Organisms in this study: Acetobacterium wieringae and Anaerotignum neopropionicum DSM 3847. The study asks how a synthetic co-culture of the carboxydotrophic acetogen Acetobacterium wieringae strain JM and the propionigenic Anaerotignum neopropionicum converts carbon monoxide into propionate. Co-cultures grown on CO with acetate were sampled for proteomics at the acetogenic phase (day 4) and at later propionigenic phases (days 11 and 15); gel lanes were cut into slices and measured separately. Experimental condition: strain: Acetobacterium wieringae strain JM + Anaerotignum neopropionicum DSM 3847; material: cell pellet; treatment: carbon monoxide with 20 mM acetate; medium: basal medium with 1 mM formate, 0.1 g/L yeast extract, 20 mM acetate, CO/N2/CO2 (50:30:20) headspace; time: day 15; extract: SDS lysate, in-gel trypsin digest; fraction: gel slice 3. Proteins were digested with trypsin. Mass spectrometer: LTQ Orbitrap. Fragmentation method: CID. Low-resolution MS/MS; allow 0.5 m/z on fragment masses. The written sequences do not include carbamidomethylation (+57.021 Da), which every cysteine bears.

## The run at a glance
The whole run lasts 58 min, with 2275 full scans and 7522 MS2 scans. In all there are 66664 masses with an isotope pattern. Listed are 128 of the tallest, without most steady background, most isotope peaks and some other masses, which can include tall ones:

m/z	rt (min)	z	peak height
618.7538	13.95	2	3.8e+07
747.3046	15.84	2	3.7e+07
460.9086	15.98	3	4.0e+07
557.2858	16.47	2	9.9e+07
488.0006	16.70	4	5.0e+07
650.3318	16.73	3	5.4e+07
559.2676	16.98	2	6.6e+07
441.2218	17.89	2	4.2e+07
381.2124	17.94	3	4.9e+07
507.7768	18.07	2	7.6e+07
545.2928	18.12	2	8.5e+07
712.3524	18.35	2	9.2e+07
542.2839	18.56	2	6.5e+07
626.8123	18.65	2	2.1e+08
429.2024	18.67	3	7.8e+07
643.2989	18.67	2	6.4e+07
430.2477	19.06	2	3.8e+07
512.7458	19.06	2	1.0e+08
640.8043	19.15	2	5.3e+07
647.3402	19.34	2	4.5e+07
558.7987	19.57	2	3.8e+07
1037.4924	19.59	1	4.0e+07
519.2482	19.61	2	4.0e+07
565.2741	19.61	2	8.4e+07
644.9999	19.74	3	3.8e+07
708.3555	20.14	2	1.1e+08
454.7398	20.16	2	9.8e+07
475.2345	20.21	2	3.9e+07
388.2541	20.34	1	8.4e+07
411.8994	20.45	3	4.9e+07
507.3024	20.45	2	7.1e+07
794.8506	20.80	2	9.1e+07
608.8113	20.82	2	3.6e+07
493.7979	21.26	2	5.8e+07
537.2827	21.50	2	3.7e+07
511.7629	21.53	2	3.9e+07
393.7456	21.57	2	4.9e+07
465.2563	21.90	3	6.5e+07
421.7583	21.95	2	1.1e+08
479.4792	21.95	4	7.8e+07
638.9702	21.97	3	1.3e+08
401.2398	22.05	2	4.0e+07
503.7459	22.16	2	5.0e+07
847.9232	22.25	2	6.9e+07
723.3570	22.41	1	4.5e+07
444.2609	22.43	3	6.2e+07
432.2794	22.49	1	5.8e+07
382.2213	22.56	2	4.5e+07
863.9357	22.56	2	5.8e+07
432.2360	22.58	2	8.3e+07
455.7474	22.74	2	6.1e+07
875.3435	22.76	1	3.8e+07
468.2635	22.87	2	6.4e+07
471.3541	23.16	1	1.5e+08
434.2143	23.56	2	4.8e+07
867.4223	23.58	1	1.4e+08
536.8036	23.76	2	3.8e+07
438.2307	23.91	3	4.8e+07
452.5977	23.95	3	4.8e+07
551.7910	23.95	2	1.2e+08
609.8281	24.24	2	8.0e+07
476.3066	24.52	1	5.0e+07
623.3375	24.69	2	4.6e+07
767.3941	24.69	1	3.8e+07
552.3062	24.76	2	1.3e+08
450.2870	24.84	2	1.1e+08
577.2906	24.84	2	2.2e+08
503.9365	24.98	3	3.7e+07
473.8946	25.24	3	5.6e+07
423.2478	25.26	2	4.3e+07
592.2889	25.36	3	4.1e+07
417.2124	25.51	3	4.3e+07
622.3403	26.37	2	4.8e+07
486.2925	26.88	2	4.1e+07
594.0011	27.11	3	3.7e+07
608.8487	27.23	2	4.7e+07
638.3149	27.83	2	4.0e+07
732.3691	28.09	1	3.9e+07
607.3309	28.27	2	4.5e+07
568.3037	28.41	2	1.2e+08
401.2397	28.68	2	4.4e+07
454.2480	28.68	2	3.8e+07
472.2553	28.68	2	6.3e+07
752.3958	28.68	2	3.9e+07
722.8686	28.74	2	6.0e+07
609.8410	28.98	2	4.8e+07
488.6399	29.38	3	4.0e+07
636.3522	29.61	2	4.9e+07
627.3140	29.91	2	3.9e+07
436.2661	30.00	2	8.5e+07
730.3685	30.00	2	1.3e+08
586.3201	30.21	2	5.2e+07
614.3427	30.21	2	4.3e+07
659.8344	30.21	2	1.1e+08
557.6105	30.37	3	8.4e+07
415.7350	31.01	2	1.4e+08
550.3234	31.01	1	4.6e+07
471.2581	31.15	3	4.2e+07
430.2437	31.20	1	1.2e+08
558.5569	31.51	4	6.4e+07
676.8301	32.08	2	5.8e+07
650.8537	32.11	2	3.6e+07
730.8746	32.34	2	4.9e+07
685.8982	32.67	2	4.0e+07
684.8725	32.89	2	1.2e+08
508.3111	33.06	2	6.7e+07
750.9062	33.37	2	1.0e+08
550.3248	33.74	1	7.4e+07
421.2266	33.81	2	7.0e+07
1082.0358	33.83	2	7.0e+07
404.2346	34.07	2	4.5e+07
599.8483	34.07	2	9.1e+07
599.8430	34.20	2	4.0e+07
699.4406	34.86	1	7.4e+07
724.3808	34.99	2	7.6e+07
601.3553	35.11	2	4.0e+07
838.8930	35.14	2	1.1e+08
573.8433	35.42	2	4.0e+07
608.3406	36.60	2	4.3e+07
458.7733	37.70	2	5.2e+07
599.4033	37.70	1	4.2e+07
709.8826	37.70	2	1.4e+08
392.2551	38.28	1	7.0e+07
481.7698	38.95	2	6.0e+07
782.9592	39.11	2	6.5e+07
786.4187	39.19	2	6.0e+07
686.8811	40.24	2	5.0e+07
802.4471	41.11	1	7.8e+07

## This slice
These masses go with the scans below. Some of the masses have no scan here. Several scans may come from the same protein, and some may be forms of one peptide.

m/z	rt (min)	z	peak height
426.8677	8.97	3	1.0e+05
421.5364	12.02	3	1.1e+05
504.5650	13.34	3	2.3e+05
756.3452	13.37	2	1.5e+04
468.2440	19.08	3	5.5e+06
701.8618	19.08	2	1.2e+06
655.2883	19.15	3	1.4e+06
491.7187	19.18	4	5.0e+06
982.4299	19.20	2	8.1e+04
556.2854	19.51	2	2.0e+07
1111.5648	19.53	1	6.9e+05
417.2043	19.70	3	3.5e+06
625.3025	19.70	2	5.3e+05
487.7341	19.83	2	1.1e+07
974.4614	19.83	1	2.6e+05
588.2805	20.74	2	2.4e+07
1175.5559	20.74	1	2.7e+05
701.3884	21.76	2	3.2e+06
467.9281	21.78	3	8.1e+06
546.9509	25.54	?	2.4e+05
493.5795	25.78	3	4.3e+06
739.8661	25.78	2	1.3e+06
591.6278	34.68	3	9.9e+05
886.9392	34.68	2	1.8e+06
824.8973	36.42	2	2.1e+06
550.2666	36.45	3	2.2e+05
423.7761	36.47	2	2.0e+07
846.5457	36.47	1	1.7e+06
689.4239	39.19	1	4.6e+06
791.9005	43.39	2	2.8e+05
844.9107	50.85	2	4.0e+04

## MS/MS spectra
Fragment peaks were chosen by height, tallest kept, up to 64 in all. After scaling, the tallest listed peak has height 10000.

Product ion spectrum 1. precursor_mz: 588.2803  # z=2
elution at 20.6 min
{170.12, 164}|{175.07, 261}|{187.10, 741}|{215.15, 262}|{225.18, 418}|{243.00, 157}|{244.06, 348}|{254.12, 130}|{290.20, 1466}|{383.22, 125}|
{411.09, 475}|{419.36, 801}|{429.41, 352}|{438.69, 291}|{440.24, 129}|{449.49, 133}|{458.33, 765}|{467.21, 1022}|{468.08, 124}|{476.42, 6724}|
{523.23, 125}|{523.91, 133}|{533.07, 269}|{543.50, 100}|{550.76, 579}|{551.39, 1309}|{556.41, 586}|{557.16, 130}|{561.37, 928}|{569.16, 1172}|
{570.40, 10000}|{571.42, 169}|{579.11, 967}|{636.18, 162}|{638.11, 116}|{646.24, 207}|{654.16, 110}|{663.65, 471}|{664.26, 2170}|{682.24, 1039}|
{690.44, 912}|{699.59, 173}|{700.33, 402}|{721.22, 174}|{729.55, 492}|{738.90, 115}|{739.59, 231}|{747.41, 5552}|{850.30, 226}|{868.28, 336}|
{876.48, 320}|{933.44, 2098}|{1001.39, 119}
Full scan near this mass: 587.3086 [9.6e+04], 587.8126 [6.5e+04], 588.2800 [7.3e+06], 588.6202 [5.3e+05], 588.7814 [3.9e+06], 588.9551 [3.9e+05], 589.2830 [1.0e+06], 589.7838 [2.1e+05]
Peak assignments: 175.07 y1 +R, 290.20 y2 +D, 419.36 y3 +E, 476.42 y4 +G, 690.44 y6 +TL, 747.41 y7 +G, 876.48 y8 +E, 438.69 y8^2, 933.44 y9 +G, 467.21 y9^2, 429.41 b4, 700.33 b7 +GTL, 225.18 b2-H2O, 411.09 b4-H2O, 569.16 b6-H2O, 682.24 b7-H2O, 739.59 b8-H2O, 868.28 b9-H2O, 215.15 a2, 579.11 p-H2O^2
Candidate: ELGEGTLGEDR
Confidence in the match: high
Alternatives: n/a

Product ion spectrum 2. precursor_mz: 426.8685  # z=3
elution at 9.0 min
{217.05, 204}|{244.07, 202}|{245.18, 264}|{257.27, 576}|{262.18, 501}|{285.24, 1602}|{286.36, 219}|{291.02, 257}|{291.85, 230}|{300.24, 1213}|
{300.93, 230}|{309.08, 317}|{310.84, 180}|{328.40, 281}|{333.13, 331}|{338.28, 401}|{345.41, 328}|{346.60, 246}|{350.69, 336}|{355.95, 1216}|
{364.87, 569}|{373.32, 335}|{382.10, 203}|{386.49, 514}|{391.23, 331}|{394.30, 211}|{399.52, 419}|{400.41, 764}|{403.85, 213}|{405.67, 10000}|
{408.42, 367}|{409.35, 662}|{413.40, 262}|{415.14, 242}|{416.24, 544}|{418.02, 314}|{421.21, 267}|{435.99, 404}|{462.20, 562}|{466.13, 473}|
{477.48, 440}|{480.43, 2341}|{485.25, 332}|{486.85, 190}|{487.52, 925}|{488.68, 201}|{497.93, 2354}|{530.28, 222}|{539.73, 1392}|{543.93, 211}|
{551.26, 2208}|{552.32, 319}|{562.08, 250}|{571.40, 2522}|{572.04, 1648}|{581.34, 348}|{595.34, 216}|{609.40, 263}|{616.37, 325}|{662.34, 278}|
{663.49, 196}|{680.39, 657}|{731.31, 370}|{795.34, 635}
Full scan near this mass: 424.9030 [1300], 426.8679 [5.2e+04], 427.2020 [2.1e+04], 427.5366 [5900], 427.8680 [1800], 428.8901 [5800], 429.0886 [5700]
Peak assignments: 262.18 y2 +SR, 480.43 y4 +AM(+15.99), 551.26 y5 +A, 680.39 y6 +E, 795.34 y7 +D, 497.93 y9^2 +AK, 571.40 y10^2 +F, 285.24 b2 +HF, 300.24 b5^2 +AKD, 245.18 y2-NH3, 355.95 b6-H2O^2, 552.32 y5 iso1
Candidate: HFAKDEAAM(+15.99)SR
Confidence in the match: high
Alternatives: n/a

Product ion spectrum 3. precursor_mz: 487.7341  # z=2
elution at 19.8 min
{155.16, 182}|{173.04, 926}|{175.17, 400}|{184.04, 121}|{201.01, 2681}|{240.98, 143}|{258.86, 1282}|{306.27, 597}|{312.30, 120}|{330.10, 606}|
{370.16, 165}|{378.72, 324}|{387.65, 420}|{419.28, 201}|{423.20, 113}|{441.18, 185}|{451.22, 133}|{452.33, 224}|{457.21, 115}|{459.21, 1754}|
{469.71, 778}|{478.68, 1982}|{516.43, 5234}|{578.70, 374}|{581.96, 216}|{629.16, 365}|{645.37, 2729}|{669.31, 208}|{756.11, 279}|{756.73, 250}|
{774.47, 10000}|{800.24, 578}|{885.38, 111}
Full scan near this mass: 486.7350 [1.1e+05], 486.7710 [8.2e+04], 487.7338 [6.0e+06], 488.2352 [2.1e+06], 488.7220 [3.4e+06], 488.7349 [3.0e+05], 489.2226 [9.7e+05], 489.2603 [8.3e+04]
Peak assignments: 175.17 y1 +R, 306.27 y2 +M, 419.28 y3 +L, 516.43 y4 +P, 258.86 y4^2, 645.37 y5 +E, 774.47 y6 +E, 387.65 y6^2, 452.33 y7^2 +E, 201.01 b2 +AE, 330.10 b3 +E, 459.21 b4 +E, 669.31 b6 +PL, 800.24 b7 +M, 378.72 y6-H2O^2, 441.18 b4-H2O, 173.04 a2, 478.68 p-H2O^2
Candidate: AEEEPLMR
Confidence in the match: high
Alternatives: n/a

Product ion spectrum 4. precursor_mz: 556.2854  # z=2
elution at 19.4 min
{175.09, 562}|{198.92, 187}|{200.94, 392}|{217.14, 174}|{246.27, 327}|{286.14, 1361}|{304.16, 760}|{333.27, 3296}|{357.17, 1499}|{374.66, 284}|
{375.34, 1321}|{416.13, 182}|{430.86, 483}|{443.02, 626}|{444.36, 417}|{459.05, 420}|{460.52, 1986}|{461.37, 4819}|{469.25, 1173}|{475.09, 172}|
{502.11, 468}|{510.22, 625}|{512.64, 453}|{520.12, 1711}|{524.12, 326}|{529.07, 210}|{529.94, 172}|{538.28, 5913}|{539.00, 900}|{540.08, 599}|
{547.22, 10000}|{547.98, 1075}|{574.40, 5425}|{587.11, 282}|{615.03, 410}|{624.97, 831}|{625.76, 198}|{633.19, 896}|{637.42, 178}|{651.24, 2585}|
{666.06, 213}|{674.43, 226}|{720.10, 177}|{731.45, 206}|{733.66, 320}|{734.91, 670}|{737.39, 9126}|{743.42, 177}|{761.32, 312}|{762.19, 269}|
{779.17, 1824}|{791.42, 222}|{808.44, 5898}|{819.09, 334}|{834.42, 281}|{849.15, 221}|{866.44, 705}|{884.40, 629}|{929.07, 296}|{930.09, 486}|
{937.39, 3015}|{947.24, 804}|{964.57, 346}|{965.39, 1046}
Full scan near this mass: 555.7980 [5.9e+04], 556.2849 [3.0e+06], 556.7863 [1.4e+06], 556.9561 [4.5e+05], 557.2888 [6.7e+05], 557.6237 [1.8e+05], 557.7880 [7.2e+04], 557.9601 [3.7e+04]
Peak assignments: 246.27 y2 +VK, 333.27 y3 +S, 461.37 y4 +Q, 574.40 y5 +I, 737.39 y6 +Y, 808.44 y7 +A, 937.39 y8 +E, 469.25 y8^2, 175.09 b2 +SS, 304.16 b3 +E, 375.34 b4 +A, 538.28 b5 +Y, 651.24 b6 +I, 779.17 b7 +Q, 866.44 b8 +S, 965.39 b9 +V, 444.36 y4-NH3, 791.42 y7-NH3, 460.52 y8-H2O^2, 286.14 b3-H2O, 357.17 b4-H2O, 520.12 b5-H2O, 633.19 b6-H2O, 761.32 b7-H2O, 510.22 a5, 547.22 p-H2O^2
Candidate: SSEAYIQSVK
Confidence in the match: high
Alternatives: n/a

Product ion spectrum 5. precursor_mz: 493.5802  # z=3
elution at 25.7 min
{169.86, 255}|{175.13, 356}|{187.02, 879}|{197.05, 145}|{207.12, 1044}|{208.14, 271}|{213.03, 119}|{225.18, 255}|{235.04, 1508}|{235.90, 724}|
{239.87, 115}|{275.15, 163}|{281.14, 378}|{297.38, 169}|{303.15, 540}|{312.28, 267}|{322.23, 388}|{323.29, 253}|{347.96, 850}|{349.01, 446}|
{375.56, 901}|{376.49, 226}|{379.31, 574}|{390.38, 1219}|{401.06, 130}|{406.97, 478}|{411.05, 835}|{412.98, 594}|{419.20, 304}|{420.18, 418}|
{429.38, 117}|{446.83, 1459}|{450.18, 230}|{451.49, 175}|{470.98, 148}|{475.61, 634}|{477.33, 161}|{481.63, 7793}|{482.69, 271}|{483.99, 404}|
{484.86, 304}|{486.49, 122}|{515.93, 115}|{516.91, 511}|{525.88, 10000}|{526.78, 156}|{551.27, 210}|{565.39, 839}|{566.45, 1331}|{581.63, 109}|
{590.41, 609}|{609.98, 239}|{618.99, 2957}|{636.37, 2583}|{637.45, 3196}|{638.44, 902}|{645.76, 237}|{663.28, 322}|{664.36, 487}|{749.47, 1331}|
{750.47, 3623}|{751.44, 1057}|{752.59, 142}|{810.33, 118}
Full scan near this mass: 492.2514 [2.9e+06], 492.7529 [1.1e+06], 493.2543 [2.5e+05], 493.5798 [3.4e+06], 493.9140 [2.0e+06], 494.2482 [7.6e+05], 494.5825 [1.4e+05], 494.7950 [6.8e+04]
Compared with scan 1, the neutral mass is about 303.17 Da heavier. Shared peaks include scan 1's y1. Moved by the same mass, divided by the ion's charge: scan 1's y8^2 to 590.41 (y10^2 here), y9^2 to 618.99 (y11^2 here).
Peak assignments: 175.13 y1 +R, 322.23 y2 +F, 390.38 y6^2, 446.83 y7^2 +L, 525.88 y9^2 +GT, 590.41 y10^2 +E, 618.99 y11^2 +G, 379.31 b8^2, 225.18 b2-H2O, 411.05 b4-H2O
Candidate: ELGEGTLGEDRFR
Confidence in the match: high
Alternatives: n/a

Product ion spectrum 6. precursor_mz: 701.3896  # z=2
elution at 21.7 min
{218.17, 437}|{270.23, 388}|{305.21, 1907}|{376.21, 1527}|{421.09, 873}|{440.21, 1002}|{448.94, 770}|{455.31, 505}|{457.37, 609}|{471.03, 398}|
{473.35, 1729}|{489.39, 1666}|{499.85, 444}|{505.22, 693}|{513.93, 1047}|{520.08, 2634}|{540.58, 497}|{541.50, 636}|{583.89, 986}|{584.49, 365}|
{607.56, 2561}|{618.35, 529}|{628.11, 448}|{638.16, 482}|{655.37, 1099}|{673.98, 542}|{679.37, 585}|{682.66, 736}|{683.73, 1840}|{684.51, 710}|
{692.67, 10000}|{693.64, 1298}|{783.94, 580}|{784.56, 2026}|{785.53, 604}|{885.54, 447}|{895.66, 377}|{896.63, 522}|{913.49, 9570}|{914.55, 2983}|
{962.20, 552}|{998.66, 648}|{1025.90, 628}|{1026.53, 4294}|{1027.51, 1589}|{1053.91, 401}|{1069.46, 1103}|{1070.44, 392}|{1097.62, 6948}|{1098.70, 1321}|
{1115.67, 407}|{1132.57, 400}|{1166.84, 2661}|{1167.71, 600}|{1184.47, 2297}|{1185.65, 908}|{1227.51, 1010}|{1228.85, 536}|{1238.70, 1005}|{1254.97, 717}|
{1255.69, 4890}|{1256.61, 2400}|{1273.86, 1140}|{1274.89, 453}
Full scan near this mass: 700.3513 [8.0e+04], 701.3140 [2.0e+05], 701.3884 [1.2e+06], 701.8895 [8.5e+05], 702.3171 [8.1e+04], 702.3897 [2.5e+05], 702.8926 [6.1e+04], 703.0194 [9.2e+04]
Peak assignments: 218.17 y2 +AK, 305.21 y3 +S, 376.21 y4 +A, 489.39 y5 +I, 618.35 y6 +E, 1132.57 y11, 270.23 b2 +RL, 440.21 b4 +GI, 541.50 b5 +T, 655.37 b6 +N, 784.56 b7 +E, 913.49 b8 +E, 1026.53 b9 +I, 513.93 b9^2, 1097.62 b10 +A, 1255.69 b12 +SA, 1115.67 y11-NH3, 1238.70 b12-NH3, 885.54 a8, 998.66 a9, 692.67 p-H2O^2, 785.53 b7 iso1, 914.55 b8 iso1, 1027.51 b9 iso1, 1098.70 b10 iso1, 1256.61 b12 iso1
Candidate: RLGITNEEIASAK
Confidence in the match: high
Alternatives: n/a

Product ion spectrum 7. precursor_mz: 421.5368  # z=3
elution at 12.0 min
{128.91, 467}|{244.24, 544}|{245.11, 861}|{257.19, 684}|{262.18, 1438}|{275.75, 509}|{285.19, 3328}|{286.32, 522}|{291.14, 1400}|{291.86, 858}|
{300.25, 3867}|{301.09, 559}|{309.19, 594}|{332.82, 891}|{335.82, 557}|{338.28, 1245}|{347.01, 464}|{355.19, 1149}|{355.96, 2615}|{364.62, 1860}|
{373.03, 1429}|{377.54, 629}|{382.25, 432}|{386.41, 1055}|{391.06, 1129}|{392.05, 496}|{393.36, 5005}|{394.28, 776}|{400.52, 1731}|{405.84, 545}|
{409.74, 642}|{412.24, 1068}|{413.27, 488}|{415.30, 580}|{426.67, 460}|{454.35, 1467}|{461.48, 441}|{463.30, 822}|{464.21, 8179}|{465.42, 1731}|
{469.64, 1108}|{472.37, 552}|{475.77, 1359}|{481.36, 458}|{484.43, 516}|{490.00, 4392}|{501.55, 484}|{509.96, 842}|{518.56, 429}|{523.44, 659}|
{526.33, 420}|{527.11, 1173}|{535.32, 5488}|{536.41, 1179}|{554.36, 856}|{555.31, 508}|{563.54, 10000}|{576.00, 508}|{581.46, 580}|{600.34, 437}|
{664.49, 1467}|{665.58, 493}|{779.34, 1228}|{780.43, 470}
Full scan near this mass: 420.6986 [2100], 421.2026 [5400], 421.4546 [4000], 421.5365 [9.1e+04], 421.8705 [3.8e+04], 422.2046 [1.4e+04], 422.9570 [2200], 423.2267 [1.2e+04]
Relative to scan 2, this peptide measures about 16.00 Da lighter. Shared peaks include scan 2's b2, b5^2 and y2. Moved by the same mass, divided by the ion's charge: that scan's y4 to 464.21, y5 to 535.32, y6 to 664.49, y7 to 779.34, y9^2 to 490.00.
Peak assignments: 262.18 y2 +SR, 393.36 y3 +M, 464.21 y4 +A, 535.32 y5 +A, 664.49 y6 +E, 332.82 y6^2, 779.34 y7 +D, 454.35 y8^2 +K, 490.00 y9^2 +A, 563.54 y10^2 +F, 285.19 b2 +HF, 484.43 b4 +AK, 300.25 b5^2 +D, 364.62 b6^2 +E, 400.52 b7^2 +A, 244.24 y2-H2O, 554.36 y10-H2O^2, 338.28 b3-H2O, 257.19 a2, 291.14 b5-H2O^2 or b8^3, 394.28 y3 iso1, 536.41 y5 iso1, 665.58 y6 iso1, 780.43 y7 iso1
Candidate: HFAKDEAAMSR
Confidence in the match: high
Alternatives: n/a

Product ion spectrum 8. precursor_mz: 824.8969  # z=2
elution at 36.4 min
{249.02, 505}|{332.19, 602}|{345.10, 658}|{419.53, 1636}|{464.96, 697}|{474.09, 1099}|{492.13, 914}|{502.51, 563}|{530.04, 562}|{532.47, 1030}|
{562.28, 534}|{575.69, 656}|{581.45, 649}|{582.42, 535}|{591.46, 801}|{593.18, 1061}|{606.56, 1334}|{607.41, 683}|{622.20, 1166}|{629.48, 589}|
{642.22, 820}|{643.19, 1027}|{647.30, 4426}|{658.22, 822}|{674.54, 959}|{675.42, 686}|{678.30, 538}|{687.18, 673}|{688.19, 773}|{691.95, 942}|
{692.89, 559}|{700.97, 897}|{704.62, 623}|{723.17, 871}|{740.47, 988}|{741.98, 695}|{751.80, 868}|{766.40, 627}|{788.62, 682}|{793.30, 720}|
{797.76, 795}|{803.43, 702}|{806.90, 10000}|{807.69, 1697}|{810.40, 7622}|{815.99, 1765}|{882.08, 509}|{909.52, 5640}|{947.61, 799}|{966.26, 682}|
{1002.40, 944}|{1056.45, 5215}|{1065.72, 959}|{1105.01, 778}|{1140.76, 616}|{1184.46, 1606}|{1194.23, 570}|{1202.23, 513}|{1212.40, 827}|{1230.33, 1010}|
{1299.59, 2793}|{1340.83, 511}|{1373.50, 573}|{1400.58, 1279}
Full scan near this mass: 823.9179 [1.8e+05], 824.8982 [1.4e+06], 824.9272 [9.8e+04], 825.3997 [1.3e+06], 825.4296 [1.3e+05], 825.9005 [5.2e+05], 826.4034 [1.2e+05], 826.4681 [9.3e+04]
Peak assignments: 532.47 y5, 647.30 y6 +D, 810.40 y7 +Y, 909.52 y8 +V, 1056.45 y9 +F, 1184.46 y10 +Q, 1299.59 y11 +D, 1400.58 y12 +T, 700.97 y12^2, 249.02 b2 +FT, 593.18 b5 +TDQ, 740.47 b6 +F, 1002.40 b8 +VY, 1230.33 b10 +DI, 793.30 y7-NH3, 691.95 y12-H2O^2, 332.19 b3-H2O, 723.17 b6-NH3, 1212.40 b10-H2O, 815.99 p-H2O^2
Candidate: FTTDQFVYDINGTK
Confidence in the match: high
Alternatives: n/a

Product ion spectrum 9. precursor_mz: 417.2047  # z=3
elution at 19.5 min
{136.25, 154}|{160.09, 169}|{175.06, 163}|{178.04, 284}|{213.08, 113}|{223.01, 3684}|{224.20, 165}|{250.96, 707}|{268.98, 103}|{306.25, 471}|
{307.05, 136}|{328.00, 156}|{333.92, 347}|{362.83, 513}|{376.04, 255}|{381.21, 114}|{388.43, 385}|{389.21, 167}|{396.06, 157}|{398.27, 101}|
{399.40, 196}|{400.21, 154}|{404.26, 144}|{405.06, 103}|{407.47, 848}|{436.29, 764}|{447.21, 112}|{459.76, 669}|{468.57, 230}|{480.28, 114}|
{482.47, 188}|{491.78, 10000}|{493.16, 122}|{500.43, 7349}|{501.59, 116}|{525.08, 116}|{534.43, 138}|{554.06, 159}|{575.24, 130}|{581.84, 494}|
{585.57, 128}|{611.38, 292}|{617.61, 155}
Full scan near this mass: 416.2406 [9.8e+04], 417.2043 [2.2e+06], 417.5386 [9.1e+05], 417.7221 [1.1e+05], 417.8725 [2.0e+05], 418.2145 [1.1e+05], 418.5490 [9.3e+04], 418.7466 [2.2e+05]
Peak assignments: 611.38 y5, 306.25 y5^2, 362.83 y6^2 +I, 436.29 y7^2 +M(+15.99), 500.43 y8^2 +Q, 333.92 y8^3, 581.84 y9^2 +Y, 388.43 y9^3, 250.96 b2 +SY, 407.47 y3-H2O, 223.01 a2
Candidate: SYQM(+15.99)IGEHLR
Confidence in the match: high
Alternatives: n/a

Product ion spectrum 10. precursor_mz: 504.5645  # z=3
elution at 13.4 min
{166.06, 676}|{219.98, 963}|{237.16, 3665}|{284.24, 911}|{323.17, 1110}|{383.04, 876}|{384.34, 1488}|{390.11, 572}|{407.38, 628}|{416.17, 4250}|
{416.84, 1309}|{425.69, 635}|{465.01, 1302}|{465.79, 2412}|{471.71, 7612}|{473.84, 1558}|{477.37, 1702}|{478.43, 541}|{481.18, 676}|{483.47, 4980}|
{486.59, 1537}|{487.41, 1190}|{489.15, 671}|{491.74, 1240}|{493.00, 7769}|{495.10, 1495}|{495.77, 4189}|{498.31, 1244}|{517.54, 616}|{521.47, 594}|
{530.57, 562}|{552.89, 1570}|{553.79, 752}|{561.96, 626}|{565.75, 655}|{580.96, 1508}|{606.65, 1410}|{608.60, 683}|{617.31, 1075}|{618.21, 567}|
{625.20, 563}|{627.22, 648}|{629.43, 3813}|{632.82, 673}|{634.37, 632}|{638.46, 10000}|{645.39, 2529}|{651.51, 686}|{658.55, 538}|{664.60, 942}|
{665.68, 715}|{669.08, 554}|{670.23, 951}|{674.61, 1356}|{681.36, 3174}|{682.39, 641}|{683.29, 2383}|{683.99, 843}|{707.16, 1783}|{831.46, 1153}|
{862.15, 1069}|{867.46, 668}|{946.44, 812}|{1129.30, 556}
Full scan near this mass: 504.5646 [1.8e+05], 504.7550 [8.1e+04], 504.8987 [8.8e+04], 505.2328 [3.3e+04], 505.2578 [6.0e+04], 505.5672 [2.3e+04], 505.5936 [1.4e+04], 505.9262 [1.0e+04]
Peak assignments: 284.24 y2 +HK, 383.04 y3 +V, 498.31 y4 +D, 645.39 y5 +M(+15.99), 323.17 y5^2, 831.46 y7 +GE, 416.17 y7^2, 946.44 y8 +D, 473.84 y8^2, 530.57 y9^2 +L, 580.96 y10^2 +T, 638.46 y11^2 +D, 707.16 y12^2 +H, 471.71 y12^3, 237.16 b2 +VH, 681.36 b6, 867.46 b8 +GE, 1129.30 b10 +M(+15.99)D, 683.29 b12^2 +VH, 481.18 y4-NH3, 407.38 y7-H2O^2, 521.47 y9-H2O^2, 629.43 y11-H2O^2, 674.61 b12-H2O^2, 682.39 b6 iso1
Candidate: VHDTLDGEM(+15.99)DVHK
Confidence in the match: high
Alternatives: n/a

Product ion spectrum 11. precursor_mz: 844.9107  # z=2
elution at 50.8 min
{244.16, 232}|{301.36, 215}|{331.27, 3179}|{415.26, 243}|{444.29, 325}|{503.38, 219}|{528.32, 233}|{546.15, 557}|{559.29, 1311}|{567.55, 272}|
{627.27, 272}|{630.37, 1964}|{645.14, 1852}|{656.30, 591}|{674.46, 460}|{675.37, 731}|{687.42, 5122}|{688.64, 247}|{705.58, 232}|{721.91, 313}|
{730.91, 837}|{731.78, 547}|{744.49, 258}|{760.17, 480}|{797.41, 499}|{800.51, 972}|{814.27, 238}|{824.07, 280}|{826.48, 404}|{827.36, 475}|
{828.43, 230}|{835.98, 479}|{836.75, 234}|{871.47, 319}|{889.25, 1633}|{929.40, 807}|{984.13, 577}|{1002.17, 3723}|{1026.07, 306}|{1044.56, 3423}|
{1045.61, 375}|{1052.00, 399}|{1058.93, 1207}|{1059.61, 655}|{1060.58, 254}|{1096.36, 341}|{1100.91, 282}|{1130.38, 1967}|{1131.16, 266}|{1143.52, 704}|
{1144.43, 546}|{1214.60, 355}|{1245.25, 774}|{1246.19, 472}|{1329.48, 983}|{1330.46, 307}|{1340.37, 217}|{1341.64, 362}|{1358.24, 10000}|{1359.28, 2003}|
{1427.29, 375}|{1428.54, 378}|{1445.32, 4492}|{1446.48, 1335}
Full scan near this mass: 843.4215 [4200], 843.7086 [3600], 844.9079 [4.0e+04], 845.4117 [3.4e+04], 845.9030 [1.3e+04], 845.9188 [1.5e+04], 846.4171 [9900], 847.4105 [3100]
Peak assignments: 244.16 y2 +PK, 331.27 y3 +S, 444.29 y4 +I, 559.29 y5 +D, 630.37 y6 +A, 687.42 y7 +G, 800.51 y8 +I, 929.40 y9 +E, 1044.56 y10 +D, 1143.52 y11 +V, 1214.60 y12 +A, 1329.48 y13 +D, 730.91 y14^2 +M, 546.15 b5, 645.14 b6 +V, 760.17 b7 +D, 889.25 b8 +E, 1002.17 b9 +I, 1130.38 b11 +GA, 1358.24 b13 +DI, 1445.32 b14 +S, 528.32 b5-H2O, 627.27 b6-H2O, 835.98 p-H2O^2, 1045.61 y10 iso1, 1144.43 y11 iso1, 1330.46 y13 iso1, 1359.28 b13 iso1, 1446.48 b14 iso1
Candidate: DIMDAVDEIGADISPK
Confidence in the match: high
Alternatives: n/a

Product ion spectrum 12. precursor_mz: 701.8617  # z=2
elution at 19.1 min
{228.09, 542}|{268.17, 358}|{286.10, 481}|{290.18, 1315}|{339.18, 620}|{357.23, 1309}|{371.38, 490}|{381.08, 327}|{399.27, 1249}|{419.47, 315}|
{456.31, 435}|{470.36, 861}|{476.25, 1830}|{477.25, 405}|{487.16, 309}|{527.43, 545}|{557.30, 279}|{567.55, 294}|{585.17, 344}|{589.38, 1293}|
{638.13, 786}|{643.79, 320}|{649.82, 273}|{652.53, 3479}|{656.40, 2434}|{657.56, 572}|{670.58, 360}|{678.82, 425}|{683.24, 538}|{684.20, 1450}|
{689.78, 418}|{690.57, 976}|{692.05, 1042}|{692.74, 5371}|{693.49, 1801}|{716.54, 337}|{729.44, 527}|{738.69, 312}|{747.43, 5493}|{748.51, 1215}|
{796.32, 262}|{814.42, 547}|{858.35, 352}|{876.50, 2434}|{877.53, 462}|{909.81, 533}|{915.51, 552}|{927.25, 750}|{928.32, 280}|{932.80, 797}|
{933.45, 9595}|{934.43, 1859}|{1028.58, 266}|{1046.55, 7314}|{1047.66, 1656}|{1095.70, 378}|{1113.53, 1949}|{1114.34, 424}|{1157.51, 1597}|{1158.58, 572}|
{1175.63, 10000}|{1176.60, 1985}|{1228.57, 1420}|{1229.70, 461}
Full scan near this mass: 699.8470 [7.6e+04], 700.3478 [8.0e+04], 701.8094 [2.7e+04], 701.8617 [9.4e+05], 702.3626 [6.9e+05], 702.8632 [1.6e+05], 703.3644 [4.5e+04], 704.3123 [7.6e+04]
Relative to scan 1, this peptide measures about 227.16 Da heavier. Shared peaks include scan 1's y2, y4, y6, y7, y8 and y9. Shifted by that mass: that scan's b4 to 656.40 (b6 here).
Peak assignments: 290.18 y2 +DR, 476.25 y4 +GE, 589.38 y5 +L, 690.57 y6 +T, 747.43 y7 +G, 876.50 y8 +E, 933.45 y9 +G, 1046.55 y10 +L, 1175.63 y11 +E, 652.53 y12^2 +K, 228.09 b2 +VK, 357.23 b3 +E, 470.36 b4 +L, 527.43 b5 +G, 656.40 b6 +E, 814.42 b8 +GT, 1113.53 b11 +LGE, 1228.57 b12 +D, 729.44 y7-H2O, 858.35 y8-H2O, 915.51 y9-H2O, 1028.58 y10-H2O, 1157.51 y11-H2O, 339.18 b3-H2O, 1095.70 b11-H2O, 692.74 p-H2O^2, 477.25 y4 iso1, 657.56 b6 iso1, 748.51 y7 iso1, 877.53 y8 iso1, 934.43 y9 iso1, 1047.66 y10 iso1, 1114.34 b11 iso1, 1176.60 y11 iso1, 1229.70 b12 iso1
Candidate: VKELGEGTLGEDR
Confidence in the match: high
Alternatives: n/a

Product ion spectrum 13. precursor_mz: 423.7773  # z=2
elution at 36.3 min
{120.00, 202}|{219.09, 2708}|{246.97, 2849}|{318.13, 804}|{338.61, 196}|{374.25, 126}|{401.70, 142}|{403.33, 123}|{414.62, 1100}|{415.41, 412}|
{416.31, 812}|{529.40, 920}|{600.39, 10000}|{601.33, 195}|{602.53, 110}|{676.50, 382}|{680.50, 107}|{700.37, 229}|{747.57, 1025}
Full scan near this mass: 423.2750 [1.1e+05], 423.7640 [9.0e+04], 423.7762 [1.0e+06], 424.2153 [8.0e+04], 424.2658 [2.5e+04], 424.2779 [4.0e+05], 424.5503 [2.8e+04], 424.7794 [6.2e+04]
Peak assignments: 416.31 y4, 529.40 y5 +L, 600.39 y6 +A, 747.57 y7 +F, 246.97 b2 +VF, 318.13 b3 +A, 601.33 b6 +LGI, 700.37 b7 +V, 219.09 a2, 414.62 p-H2O^2, 120.00 imm. F
Candidate: VFALGIVK
Confidence in the match: high
Alternatives: n/a

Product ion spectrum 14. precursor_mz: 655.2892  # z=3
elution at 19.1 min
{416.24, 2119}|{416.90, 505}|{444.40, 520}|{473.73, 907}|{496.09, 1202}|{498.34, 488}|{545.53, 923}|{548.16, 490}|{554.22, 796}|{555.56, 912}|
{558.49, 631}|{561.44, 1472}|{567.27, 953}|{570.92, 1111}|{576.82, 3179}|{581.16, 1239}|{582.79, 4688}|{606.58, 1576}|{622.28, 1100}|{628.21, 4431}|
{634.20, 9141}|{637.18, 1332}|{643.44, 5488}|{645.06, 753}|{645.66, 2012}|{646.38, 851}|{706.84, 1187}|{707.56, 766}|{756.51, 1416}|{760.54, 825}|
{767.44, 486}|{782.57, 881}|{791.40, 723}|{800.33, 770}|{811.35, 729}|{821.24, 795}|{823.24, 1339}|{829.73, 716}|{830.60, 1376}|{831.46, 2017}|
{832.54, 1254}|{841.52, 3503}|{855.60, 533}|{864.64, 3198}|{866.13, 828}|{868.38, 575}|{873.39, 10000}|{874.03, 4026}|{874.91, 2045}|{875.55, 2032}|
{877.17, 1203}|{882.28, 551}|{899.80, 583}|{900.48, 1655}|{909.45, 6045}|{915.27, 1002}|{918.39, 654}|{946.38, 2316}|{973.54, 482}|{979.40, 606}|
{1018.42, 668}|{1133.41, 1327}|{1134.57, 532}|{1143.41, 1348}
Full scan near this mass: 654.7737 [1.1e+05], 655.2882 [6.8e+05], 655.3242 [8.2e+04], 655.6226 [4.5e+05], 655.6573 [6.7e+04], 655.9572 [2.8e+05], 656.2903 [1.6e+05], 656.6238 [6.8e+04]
Against scan 10, this peptide measures about 452.17 Da heavier. Recurring here: that scan's y4, y7, y7^2, y8, y8^2, y10^2 and y12^2. Shifted by that mass, divided by the ion's charge: scan 10's b6 to 1133.41 (b10 here), y9^2 to 756.51 (y13^2 here).
Peak assignments: 498.34 y4, 831.46 y7 +GEM(+15.99), 416.24 y7^2, 946.38 y8 +D, 473.73 y8^2, 581.16 y10^2 +TL, 706.84 y12^2 +HD, 756.51 y13^2 +V, 873.39 y15^2 +SM(+15.99), 582.79 y15^3, 1018.42 b9, 1133.41 b10 +D, 567.27 b10^2, 791.40 b14^2, 444.40 b8-H2O^2, 782.57 b14-H2O^2, 606.58 y16^3 or b16^3, 832.54 y7 iso1, 1134.57 b10 iso1
Candidate: FASM(+15.99)VHDTLDGEM(+15.99)DVHK
Confidence in the match: high
Alternatives: n/a

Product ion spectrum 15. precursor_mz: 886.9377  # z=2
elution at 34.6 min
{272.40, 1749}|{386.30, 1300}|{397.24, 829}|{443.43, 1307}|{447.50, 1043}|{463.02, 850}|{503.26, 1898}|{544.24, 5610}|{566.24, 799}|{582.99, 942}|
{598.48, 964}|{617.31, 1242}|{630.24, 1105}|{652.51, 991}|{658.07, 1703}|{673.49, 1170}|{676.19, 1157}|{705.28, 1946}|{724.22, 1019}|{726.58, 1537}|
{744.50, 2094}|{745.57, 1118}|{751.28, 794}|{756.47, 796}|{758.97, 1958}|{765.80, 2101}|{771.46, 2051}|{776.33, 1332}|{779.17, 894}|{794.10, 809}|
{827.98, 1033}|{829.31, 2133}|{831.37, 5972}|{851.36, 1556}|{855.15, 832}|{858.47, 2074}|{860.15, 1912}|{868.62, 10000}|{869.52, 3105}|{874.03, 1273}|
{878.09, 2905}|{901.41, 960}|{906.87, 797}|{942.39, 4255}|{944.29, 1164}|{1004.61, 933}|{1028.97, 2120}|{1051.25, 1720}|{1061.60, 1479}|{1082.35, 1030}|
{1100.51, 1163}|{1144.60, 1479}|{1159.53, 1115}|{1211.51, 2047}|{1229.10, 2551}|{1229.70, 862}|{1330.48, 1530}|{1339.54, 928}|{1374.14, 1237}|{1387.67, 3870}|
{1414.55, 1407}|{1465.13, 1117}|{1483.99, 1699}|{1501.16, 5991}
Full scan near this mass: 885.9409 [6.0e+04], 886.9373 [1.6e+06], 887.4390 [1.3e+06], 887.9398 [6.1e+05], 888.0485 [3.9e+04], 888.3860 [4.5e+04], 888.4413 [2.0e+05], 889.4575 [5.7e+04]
Peak assignments: 386.30 y3 +NPR, 443.43 y4 +G, 544.24 y5 +T, 673.49 y6 +E, 744.50 y7 +A, 831.37 y8 +S, 944.29 y9 +L, 1144.60 y11 +AE, 858.47 y16^2, 829.31 b8, 942.39 b9 +L, 1100.51 b11 +SA, 1229.70 b12 +E, 1330.48 b13 +T, 1387.67 b14 +G, 751.28 b15^2 +N, 1211.51 b12-H2O, 878.09 p-H2O^2, 745.57 y7 iso1
Candidate: GLLDTEAELSAETGNPR
Confidence in the match: high
Alternatives: n/a

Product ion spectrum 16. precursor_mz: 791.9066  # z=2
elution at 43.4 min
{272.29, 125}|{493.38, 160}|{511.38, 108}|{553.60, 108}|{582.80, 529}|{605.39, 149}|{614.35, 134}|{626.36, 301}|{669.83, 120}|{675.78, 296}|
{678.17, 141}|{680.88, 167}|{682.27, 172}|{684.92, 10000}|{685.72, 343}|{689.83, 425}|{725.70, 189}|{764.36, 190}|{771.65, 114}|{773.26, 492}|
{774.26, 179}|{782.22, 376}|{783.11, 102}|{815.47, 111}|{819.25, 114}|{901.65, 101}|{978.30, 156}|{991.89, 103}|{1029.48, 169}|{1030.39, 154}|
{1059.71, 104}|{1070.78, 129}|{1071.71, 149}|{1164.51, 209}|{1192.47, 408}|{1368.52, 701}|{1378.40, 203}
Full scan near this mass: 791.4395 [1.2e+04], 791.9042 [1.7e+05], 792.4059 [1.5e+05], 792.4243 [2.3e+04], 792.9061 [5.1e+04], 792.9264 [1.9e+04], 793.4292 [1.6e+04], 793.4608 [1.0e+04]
Peak assignments: 1368.52 y12, 684.92 y12^2, 682.27 b7, 1029.48 b10 +HPL, 1192.47 b11 +Y, 689.83 b13^2 +GE, 675.78 y12-H2O^2, 1164.51 a11
Candidate: TIPGALEHPLYGEW
Confidence in the match: high
Alternatives: n/a

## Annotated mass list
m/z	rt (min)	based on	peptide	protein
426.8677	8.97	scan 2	HFAKDEAAM(+15.99)SR	Tetrahydromethanopterin S-methyltransferase subunit H (A0A1F2PL57)
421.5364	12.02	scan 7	HFAKDEAAMSR	Tetrahydromethanopterin S-methyltransferase subunit H (A0A1F2PL57)
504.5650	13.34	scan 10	VHDTLDGEM(+15.99)DVHK	tenA
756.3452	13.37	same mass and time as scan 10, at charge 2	VHDTLDGEM(+15.99)DVHK	tenA
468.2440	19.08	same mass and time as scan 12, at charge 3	VKELGEGTLGEDR	tenA
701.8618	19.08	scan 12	VKELGEGTLGEDR	tenA
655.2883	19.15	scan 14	FASM(+15.99)VHDTLDGEM(+15.99)DVHK	tenA
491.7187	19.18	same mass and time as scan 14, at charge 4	FASM(+15.99)VHDTLDGEM(+15.99)DVHK	tenA
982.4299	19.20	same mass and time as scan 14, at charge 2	FASM(+15.99)VHDTLDGEM(+15.99)DVHK	tenA
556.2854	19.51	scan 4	SSEAYIQSVK	tenA
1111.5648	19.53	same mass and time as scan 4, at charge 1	SSEAYIQSVK	tenA
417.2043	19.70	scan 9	SYQM(+15.99)IGEHLR	tenA
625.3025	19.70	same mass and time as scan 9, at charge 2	SYQM(+15.99)IGEHLR	tenA
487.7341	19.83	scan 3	AEEEPLMR	tenA
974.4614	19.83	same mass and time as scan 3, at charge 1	AEEEPLMR	tenA
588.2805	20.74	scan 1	ELGEGTLGEDR	tenA
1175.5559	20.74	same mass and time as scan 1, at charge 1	ELGEGTLGEDR	tenA
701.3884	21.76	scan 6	RLGITNEEIASAK	tenA
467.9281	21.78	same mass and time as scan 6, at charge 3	RLGITNEEIASAK	tenA
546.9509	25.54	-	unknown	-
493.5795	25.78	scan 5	ELGEGTLGEDRFR	tenA
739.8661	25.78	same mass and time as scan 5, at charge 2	ELGEGTLGEDRFR	tenA
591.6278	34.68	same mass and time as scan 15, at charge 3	GLLDTEAELSAETGNPR	Tetrahydromethanopterin S-methyltransferase subunit H (A0A1F2PL57)
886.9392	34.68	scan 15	GLLDTEAELSAETGNPR	Tetrahydromethanopterin S-methyltransferase subunit H (A0A1F2PL57)
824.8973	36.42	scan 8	FTTDQFVYDINGTK	Tetrahydromethanopterin S-methyltransferase subunit H (A0A1F2PL57)
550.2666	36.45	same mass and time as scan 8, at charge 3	FTTDQFVYDINGTK	Tetrahydromethanopterin S-methyltransferase subunit H (A0A1F2PL57)
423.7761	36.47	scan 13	VFALGIVK	tenA
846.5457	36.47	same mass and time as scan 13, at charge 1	VFALGIVK	tenA
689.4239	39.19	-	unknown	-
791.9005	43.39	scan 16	TIPGALEHPLYGEW	tenA
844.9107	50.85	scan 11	DIMDAVDEIGADISPK	tenA

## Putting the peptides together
- Scans 1, 3, 4, 5, 6, 9, 10, 11, 12, 13, 14 and 16: 12 peptides of Aminopyrimidine aminohydrolase (tenA, A0A136WI61, Anaerotignum neopropionicum). These scans cover residues 24-38, 54-69, 71-87, 92-104, 138-161 and 166-191 of its 221 residues.
- Scans 2, 7, 8 and 15: 3 peptides of Tetrahydromethanopterin S-methyltransferase subunit H (ACWI_08990, A0A1F2PL57, Acetobacterium wieringae). These scans cover residues 4-17, 56-72 and 115-125 of its 306 residues.